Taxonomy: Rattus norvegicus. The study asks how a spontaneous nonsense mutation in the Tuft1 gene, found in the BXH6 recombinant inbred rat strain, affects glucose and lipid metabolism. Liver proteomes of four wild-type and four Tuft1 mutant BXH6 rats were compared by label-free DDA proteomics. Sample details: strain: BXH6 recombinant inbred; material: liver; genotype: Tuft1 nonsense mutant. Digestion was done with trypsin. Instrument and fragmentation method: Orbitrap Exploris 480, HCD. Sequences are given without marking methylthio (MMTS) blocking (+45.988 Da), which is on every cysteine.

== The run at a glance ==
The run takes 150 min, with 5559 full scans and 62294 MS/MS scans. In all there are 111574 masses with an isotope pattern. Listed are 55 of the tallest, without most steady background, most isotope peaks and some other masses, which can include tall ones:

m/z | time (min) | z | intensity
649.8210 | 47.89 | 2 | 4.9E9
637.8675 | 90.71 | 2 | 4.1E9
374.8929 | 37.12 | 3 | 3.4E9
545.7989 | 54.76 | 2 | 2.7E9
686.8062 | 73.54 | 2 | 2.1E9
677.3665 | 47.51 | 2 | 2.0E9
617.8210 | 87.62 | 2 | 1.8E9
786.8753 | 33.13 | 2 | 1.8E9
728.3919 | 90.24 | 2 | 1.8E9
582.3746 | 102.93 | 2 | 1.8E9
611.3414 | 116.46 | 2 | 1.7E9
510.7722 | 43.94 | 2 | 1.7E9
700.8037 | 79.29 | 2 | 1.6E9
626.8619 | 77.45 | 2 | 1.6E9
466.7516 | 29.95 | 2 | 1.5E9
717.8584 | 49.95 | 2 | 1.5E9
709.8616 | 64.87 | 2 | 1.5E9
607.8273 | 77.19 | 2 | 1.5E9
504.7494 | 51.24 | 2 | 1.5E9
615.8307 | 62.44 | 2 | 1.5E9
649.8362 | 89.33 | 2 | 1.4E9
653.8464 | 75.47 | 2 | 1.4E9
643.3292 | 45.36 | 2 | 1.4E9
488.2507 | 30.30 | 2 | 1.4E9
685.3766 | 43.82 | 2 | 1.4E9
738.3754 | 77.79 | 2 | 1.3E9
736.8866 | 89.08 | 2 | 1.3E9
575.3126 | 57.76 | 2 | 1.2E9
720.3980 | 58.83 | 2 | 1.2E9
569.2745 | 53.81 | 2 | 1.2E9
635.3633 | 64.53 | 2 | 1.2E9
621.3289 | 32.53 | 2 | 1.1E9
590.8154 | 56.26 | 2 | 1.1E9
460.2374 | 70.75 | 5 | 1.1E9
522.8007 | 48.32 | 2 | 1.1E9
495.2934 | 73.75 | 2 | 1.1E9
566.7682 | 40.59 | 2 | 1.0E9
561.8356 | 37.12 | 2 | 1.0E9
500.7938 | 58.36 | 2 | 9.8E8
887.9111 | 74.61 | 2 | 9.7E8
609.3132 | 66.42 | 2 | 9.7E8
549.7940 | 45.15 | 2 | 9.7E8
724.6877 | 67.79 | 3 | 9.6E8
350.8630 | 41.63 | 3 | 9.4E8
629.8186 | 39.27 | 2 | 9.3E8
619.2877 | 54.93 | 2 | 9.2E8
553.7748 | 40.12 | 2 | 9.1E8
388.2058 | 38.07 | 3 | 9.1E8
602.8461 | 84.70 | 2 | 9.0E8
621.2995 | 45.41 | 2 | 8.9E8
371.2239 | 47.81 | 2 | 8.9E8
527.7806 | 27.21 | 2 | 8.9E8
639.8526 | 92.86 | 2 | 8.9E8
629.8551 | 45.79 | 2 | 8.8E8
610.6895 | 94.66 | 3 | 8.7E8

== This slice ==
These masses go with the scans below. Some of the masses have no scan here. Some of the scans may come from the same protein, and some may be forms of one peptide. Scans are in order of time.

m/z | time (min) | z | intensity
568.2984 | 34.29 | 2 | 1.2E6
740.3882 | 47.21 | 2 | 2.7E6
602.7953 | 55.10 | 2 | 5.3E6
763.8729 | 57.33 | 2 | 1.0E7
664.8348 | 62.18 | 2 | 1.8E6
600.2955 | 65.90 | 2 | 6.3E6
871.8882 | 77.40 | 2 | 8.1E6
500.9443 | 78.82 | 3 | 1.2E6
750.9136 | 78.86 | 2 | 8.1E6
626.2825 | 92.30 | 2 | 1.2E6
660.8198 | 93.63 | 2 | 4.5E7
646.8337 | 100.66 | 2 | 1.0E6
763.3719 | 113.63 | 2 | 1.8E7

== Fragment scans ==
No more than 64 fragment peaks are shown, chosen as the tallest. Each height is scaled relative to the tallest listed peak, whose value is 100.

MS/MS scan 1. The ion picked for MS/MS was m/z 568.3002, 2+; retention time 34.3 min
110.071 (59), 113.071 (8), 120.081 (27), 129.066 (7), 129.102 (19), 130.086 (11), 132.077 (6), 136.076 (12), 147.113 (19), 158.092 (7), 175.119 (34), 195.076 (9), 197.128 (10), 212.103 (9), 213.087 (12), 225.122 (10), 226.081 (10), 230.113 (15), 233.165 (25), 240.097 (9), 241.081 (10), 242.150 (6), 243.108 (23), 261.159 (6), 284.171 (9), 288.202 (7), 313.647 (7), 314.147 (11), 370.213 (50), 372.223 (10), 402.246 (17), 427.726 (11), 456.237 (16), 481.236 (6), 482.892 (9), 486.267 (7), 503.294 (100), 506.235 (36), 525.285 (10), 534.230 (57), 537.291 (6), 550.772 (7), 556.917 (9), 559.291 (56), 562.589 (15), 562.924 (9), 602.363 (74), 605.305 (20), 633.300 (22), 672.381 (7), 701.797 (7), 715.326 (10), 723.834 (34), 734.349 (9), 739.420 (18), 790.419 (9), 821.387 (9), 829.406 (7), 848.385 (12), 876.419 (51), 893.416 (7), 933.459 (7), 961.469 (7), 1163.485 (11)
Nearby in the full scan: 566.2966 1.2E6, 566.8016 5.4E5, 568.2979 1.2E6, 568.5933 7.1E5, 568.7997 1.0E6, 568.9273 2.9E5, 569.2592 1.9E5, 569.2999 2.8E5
What each peak is: 136.076 is immonium Y, 158.092 is a2, 175.119 is y1, 288.202 is y2, 314.147 is b3, 402.246 is y3, 506.235 is a5, 534.230 is b5, 559.291 is prec-H2O^2, 602.363 is y5, 734.349 is b7, 848.385 is b8, 961.469 is b9
Interpretation: ANQGYTVNLR (0.20); alternatively ANQGYVTNLR (0.05)

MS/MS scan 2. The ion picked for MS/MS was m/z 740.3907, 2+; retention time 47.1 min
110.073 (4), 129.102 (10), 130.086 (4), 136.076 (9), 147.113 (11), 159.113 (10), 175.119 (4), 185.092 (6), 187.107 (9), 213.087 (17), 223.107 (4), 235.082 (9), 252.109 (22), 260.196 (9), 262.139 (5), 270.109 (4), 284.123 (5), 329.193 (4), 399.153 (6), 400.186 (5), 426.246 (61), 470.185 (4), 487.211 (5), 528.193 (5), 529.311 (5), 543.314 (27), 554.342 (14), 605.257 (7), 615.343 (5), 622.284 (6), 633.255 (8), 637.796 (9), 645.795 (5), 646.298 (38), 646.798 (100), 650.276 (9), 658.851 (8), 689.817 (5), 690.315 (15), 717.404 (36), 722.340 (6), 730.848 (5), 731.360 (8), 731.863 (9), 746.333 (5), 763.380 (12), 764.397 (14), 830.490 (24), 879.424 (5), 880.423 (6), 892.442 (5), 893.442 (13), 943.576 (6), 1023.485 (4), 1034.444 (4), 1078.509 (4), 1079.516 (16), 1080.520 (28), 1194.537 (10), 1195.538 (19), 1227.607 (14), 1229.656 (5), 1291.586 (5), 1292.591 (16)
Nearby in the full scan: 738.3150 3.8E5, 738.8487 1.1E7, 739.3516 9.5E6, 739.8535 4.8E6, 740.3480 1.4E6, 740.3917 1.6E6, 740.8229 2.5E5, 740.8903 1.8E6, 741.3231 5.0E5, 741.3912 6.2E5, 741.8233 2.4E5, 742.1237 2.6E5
What each peak is: 136.076 is immonium Y, 175.119 is y1, 223.107 is a2, 329.193 is y3, 400.186 is int(GDNL), 426.246 is y4, 529.311 is y9^2, 554.342 is y5, 622.284 is a6, 633.255 is b6-NH3, 650.276 is b6, 658.851 is y12^2, 717.404 is y6, 731.863 is prec-NH3^2, 746.333 is b7-NH3, 830.490 is y7, 943.576 is y8, 1229.656 is y11
Interpretation: YSGDNLIYKPPGR (0.90)

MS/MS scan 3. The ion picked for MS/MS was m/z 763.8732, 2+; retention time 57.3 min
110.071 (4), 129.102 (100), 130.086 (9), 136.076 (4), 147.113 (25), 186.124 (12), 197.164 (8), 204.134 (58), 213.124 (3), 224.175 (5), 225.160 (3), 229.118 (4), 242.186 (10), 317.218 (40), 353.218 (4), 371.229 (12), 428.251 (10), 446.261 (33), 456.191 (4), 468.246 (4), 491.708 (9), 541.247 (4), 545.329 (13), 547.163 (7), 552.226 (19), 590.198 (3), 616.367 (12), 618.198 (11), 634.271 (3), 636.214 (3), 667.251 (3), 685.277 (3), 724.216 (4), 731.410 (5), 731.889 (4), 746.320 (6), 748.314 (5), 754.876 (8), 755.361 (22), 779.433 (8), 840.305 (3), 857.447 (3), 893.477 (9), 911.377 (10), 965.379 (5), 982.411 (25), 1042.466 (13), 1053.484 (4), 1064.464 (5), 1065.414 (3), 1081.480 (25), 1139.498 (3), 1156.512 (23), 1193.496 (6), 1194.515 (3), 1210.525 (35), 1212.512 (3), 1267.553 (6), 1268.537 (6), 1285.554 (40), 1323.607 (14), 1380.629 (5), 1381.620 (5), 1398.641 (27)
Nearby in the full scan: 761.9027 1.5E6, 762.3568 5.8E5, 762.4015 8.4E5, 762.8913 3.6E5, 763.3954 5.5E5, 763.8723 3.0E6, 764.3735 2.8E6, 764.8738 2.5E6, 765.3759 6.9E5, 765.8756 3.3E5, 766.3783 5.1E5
What each peak is: 129.102 is y1-H2O, 130.086 is y1-NH3, 136.076 is immonium Y, 147.113 is y1, 186.124 is y2-H2O, 204.134 is y2, 224.175 is b2-H2O, 225.160 is b2-NH3, 229.118 is int(VE), 242.186 is b2, 317.218 is y3, 353.218 is b3-H2O, 371.229 is b3, 428.251 is y4-H2O, 446.261 is y4, 456.191 is b7^2, 468.246 is b4-NH3, 491.708 is b8^2, 541.247 is b9^2, 545.329 is y5, 616.367 is y6, 634.271 is b5, 748.314 is b6, 755.361 is prec-NH3^2, 779.433 is y7, 893.477 is y8, 911.377 is b7, 965.379 is b8-NH3, 982.411 is b8, 1042.466 is y9, 1053.484 is a9, 1064.464 is b9-NH3, 1081.480 is b9, 1156.512 is y10, 1193.496 is b10-NH3, 1210.525 is b10, 1267.553 is y11-H2O, 1268.537 is y11-NH3, 1285.554 is y11, 1323.607 is b11, 1380.629 is b12, 1381.620 is y12-NH3, 1398.641 is y12
Interpretation: KLENCNYAVELGK (0.60); alternatively KIENCNYAVELGK (0.40)

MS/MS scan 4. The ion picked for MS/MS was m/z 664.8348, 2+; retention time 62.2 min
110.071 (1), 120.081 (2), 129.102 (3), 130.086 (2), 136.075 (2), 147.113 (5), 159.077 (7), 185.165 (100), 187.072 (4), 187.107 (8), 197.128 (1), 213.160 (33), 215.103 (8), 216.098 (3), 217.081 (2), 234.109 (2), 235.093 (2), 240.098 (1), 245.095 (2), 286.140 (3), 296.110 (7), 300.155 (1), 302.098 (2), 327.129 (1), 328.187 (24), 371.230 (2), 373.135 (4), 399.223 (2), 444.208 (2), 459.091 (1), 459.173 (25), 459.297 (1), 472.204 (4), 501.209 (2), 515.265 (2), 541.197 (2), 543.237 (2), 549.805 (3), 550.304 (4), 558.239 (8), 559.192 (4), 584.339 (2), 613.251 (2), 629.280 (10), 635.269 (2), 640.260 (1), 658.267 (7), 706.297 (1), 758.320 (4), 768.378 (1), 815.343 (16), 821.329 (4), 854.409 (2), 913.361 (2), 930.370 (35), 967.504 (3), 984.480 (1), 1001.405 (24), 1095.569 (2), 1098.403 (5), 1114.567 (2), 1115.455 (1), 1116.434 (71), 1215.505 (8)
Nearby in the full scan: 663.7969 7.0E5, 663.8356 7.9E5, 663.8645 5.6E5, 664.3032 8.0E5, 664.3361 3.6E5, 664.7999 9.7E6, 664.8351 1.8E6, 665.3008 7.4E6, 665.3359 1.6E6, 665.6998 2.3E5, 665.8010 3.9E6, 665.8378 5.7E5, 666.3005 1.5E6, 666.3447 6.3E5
What each peak is: 110.071 is immonium H, 120.081 is immonium F, 187.107 is a2, 215.103 is b2, 216.098 is y2-H2O, 217.081 is y2-NH3, 234.109 is y2, 328.187 is b3, 854.409 is b8, 967.504 is b9, 1095.569 is b10, 1114.567 is y10
Interpretation: DVLFQHGGIQQS (0.90)

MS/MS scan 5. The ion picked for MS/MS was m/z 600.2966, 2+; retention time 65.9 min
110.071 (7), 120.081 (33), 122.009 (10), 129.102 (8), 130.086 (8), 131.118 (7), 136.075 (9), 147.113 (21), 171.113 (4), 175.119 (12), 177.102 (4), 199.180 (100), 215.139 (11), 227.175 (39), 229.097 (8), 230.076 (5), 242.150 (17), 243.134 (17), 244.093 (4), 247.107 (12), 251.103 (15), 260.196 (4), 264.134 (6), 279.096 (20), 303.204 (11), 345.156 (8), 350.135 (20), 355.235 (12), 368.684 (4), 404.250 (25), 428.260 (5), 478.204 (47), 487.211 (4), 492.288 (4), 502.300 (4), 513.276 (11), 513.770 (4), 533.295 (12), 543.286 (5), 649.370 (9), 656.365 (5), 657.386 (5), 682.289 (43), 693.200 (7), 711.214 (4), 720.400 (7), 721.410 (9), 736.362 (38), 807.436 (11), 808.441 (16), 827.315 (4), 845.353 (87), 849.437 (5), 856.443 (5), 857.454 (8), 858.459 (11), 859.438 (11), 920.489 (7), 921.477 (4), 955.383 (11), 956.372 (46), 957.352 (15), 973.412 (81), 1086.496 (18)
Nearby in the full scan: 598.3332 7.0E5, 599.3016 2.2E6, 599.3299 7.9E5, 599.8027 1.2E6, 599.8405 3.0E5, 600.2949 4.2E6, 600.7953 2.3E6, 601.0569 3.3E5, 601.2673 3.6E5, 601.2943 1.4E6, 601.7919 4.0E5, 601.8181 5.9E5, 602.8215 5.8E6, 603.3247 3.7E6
What each peak is: 129.102 is y1-H2O, 130.086 is y1-NH3, 136.075 is immonium Y, 147.113 is y1, 199.180 is a2, 227.175 is b2, 242.150 is int(LQ), 303.204 is y3, 355.235 is b3, 404.250 is y4, 478.204 is y8-H2O^2, 487.211 is y8^2, 533.295 is y5, 682.289 is y6, 845.353 is y7, 973.412 is y8, 1086.496 is y9
Interpretation: LLQYCETGVK (0.99)
Probably mixed in: EGGFSAFNQLK [z=2] - 244.093 is b3, 260.196 is y2, 502.300 is y4, 649.370 is y5, 720.400 is y6, 807.436 is y7

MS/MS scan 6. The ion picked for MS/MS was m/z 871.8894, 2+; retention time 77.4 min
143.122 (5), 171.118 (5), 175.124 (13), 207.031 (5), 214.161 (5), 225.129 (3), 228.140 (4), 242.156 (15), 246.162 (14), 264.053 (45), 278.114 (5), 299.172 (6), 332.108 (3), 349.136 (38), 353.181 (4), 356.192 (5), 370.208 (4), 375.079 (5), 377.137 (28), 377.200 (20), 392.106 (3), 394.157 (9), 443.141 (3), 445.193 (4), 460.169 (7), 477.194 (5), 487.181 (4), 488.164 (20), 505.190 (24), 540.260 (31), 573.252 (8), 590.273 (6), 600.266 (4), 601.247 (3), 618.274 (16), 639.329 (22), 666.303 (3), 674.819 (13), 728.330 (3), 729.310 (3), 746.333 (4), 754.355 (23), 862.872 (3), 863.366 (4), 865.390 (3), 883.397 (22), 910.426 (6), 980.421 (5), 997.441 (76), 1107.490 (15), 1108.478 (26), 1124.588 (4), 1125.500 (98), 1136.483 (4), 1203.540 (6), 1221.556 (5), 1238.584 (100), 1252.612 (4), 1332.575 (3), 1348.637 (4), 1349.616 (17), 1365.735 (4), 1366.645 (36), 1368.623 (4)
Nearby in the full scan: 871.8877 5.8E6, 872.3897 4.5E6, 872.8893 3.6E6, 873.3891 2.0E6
What each peak is: 299.172 is int(GLQ), 356.192 is int(LQN), 370.208 is int(QLQ), 377.200 is y3, 477.194 is a5, 487.181 is b5-H2O, 488.164 is b5-NH3, 505.190 is b5, 540.260 is y4, 600.266 is b6-H2O, 601.247 is b6-NH3, 618.274 is b6, 639.329 is y5, 674.819 is y11-H2O^2, 729.310 is b7-NH3, 746.333 is b7, 754.355 is y6, 863.366 is prec-NH3^2, 865.390 is y7-H2O, 883.397 is y7, 980.421 is y8-NH3, 997.441 is y8, 1107.490 is y9-H2O, 1108.478 is y9-NH3, 1125.500 is y9, 1221.556 is y10-NH3, 1238.584 is y10, 1348.637 is y11-H2O, 1349.616 is y11-NH3, 1366.645 is y11
Interpretation: CGGLQLQNEDVYMAR (0.99)

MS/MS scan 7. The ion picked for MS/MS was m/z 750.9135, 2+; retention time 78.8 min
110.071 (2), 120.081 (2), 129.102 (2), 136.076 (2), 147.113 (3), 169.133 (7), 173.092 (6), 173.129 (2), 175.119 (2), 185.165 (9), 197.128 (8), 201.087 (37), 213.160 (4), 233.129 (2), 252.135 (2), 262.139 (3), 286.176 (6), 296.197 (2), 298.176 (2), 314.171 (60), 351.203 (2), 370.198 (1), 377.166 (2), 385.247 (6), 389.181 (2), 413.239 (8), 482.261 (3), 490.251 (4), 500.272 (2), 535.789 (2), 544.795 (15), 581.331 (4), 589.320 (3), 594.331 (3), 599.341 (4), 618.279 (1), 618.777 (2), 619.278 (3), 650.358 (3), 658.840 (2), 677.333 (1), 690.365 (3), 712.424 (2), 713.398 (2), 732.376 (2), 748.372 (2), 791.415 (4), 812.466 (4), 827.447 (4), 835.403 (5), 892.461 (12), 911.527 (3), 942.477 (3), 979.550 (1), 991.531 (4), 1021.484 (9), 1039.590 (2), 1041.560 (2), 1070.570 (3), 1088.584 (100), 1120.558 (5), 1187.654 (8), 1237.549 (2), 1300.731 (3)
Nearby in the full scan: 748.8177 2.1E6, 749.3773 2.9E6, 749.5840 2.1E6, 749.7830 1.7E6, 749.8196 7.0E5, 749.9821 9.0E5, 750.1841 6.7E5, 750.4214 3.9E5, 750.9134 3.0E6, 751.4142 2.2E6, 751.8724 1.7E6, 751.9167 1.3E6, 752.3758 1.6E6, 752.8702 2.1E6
What each peak is: 129.102 is y1-H2O, 147.113 is y1, 169.133 is int(VP-CO), 173.092 is a2, 185.165 is int(IV-CO), 197.128 is int(VP), 201.087 is b2, 213.160 is int(IV), 262.139 is y2, 286.176 is a3, 296.197 is int(VPV), 298.176 is int(PVT), 314.171 is b3, 377.166 is y3, 385.247 is a4, 413.239 is b4, 490.251 is y4, 500.272 is int(PVTTT), 535.789 is y10-H2O^2, 544.795 is y10^2, 589.320 is y5, 594.331 is y11^2, 599.341 is int(PVTTTV), 690.365 is y6, 791.415 is y7, 892.461 is y8, 991.531 is y9, 1070.570 is y10-H2O, 1088.584 is y10, 1187.654 is y11, 1300.731 is y12
Interpretation: AEIVPVTTTVLDDK (0.99)

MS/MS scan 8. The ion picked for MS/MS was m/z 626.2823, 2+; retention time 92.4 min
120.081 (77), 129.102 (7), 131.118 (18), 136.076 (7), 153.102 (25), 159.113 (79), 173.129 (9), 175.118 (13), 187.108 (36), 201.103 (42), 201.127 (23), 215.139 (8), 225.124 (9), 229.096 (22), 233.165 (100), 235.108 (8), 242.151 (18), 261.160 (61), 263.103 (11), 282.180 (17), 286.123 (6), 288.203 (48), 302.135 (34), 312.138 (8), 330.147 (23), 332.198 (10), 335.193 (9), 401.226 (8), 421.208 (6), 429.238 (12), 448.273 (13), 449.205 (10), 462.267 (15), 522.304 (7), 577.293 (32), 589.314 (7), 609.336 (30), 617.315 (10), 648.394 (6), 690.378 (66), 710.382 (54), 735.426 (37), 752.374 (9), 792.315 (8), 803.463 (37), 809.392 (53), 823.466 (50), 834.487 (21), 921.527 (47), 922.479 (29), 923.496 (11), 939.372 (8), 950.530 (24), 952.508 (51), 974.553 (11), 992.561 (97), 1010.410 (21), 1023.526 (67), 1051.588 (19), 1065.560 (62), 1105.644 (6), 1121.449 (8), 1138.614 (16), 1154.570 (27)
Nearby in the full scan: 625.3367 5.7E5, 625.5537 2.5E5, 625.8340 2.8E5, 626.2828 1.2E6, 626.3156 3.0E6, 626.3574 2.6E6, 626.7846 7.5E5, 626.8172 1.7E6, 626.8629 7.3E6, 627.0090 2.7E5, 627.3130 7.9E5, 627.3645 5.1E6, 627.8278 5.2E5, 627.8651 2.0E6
What each peak is: 120.081 is immonium F, 129.102 is y1-H2O, 136.076 is immonium Y, 225.124 is b2-NH3, 242.151 is b2, 421.208 is y3-H2O, 792.315 is y6, 939.372 is y7, 1010.410 is y8, 1121.449 is y9-NH3
Interpretation: LQAFGFCEYK (0.90)
Probably mixed in: SVDFLLDSSLR [z=2] - 175.118 is y1, 187.108 is b2, 288.203 is y2, 302.135 is b3, 449.205 is b4, 462.267 is y4, 577.293 is y5, 690.378 is y6, 803.463 is y7, 950.530 is y8, 1065.560 is y9

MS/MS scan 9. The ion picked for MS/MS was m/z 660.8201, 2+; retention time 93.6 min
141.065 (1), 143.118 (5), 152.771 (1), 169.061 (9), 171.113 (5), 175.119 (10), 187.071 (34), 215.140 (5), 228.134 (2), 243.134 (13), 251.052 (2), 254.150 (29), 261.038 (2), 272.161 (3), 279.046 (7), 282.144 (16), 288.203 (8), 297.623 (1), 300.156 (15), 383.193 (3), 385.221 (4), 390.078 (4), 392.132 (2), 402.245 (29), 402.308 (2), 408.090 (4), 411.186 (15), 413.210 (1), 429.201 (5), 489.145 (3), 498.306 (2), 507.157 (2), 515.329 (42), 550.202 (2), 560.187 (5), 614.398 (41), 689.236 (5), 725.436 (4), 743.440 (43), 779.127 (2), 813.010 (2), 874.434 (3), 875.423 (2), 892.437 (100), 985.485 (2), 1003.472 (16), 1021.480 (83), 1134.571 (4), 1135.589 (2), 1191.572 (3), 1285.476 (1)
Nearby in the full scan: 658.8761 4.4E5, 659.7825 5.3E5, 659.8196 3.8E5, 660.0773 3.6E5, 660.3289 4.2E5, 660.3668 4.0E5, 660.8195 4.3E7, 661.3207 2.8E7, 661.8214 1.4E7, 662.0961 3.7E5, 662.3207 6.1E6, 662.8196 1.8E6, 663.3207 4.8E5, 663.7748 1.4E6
What each peak is: 143.118 is int(GI-CO), 169.061 is b2-H2O, 171.113 is int(GI), 175.119 is y1, 187.071 is b2, 215.140 is int(IE-CO), 228.134 is int(IN), 243.134 is int(IE), 251.052 is int(EC-CO), 261.038 is int(EC-H2O), 272.161 is a3, 279.046 is int(EC), 282.144 is b3-H2O, 288.203 is y2, 300.156 is b3, 385.221 is y3-NH3, 390.078 is int(ECE-H2O), 392.132 is int(IEC), 402.245 is y3, 408.090 is int(ECE), 411.186 is b4-H2O, 429.201 is b4, 498.306 is y4-NH3, 507.157 is int(ECEV), 515.329 is y4, 560.187 is b5-H2O, 614.398 is y5, 725.436 is y6-H2O, 743.440 is y6, 874.434 is y7-H2O, 892.437 is y7, 1003.472 is y8-H2O, 1021.480 is y8, 1134.571 is y9
Interpretation: EGIECEVINLR (0.99)

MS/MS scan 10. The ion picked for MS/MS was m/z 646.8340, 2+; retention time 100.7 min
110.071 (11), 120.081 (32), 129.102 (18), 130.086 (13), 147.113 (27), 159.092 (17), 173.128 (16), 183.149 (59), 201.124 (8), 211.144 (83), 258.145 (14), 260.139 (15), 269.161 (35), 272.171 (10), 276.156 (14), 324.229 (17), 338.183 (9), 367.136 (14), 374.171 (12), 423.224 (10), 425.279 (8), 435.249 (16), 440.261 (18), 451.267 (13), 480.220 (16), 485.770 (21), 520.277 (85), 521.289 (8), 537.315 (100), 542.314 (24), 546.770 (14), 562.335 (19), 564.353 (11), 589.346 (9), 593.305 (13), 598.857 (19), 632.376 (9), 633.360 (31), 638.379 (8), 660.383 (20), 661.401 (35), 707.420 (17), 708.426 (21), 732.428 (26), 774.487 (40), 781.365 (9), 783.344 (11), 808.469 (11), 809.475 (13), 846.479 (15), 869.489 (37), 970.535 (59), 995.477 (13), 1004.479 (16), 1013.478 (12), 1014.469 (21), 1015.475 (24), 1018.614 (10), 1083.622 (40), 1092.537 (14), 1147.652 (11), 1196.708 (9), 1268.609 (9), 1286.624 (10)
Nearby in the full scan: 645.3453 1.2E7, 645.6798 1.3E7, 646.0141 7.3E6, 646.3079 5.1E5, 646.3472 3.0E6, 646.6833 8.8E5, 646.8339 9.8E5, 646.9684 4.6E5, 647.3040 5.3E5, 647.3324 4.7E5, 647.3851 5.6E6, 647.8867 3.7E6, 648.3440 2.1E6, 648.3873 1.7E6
What each peak is: 120.081 is immonium F, 173.128 is a2, 201.124 is b2, 272.171 is y2, 546.770 is y10^2, 589.346 is y5, 660.383 is y6, 846.479 is y8, 995.477 is y9, 1092.537 is y10
Interpretation: SIPCSVAAFVPR (0.90)

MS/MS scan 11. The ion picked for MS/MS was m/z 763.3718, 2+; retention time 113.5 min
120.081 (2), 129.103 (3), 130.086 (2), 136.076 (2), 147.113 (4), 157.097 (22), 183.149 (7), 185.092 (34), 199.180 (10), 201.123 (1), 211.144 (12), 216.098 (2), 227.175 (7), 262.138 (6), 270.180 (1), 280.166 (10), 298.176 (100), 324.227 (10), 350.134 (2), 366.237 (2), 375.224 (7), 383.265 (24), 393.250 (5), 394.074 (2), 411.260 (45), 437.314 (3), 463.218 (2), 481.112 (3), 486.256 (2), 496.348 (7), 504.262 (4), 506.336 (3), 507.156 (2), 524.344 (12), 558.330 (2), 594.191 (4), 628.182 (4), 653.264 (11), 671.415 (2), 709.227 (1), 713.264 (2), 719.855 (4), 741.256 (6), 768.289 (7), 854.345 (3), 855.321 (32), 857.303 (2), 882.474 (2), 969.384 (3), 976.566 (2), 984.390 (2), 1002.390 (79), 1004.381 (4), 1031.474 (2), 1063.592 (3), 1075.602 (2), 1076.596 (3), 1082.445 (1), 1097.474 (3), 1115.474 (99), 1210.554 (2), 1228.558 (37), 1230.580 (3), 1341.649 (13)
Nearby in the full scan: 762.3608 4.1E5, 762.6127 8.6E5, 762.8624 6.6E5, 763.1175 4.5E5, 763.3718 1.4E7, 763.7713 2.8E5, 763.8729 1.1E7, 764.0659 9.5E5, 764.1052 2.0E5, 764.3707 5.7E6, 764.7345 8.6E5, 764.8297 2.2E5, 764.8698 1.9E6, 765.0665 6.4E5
What each peak is: 120.081 is immonium F, 129.103 is y1-H2O, 130.086 is y1-NH3, 147.113 is y1, 157.097 is a2, 183.149 is int(PL-CO), 185.092 is b2, 199.180 is int(LI-CO), 211.144 is int(PL), 227.175 is int(LI), 262.138 is y2, 270.180 is a3, 280.166 is b3-H2O, 298.176 is b3, 324.227 is int(PLI), 350.134 is int(FSD), 375.224 is y3, 383.265 is a4, 393.250 is b4-H2O, 394.074 is int(DCE), 411.260 is b4, 437.314 is int(PLII), 463.218 is int(IFSD), 486.256 is y4-H2O, 496.348 is a5, 504.262 is y4, 506.336 is b5-H2O, 507.156 is int(DCEL), 524.344 is b5, 653.264 is y5, 671.415 is b6, 719.855 is y12^2, 768.289 is y6, 855.321 is y7, 1002.390 is y8, 1115.474 is y9, 1210.554 is y10-H2O, 1228.558 is y10, 1341.649 is y11
Interpretation: SPLIIFSDCELDK (0.99)

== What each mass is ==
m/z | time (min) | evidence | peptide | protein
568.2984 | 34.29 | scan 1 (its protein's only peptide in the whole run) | ANQGYTVNLR (only a guess) | LRRGT00189 (F7F6V5), if the peptide is right (rests on one peptide)
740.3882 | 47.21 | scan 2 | YSGDNLIYKPPGR | Erp44
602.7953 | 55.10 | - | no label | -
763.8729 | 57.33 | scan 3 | KLENCNYAVELGK (I or L uncertain) | Pls3
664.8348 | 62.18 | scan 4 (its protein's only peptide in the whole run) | DVLFQHGGIQQS | Ppcdc (rests on one peptide)
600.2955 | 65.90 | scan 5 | LLQYCETGVK | Aldh1l2
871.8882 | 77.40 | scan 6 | CGGLQLQNEDVYMAR | Aldh1l2
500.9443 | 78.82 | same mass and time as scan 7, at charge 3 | AEIVPVTTTVLDDK | Acaa1a (or a close relative)
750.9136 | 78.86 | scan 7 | AEIVPVTTTVLDDK | Acaa1a (or a close relative)
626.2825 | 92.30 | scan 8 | LQAFGFCEYK | Rbm25
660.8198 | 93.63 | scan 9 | EGIECEVINLR | Pdhb
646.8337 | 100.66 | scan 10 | SIPCSVAAFVPR | Oxsm
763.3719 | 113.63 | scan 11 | SPLIIFSDCELDK | Aldh1l2

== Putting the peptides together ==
- Scans 5, 6 and 11: 3 peptides of 10-formyltetrahydrofolate dehydrogenase (Aldh1l2, A0A8I5ZRH3). These scans cover residues 389-403, 699-711 and 779-788 of its 923 residues.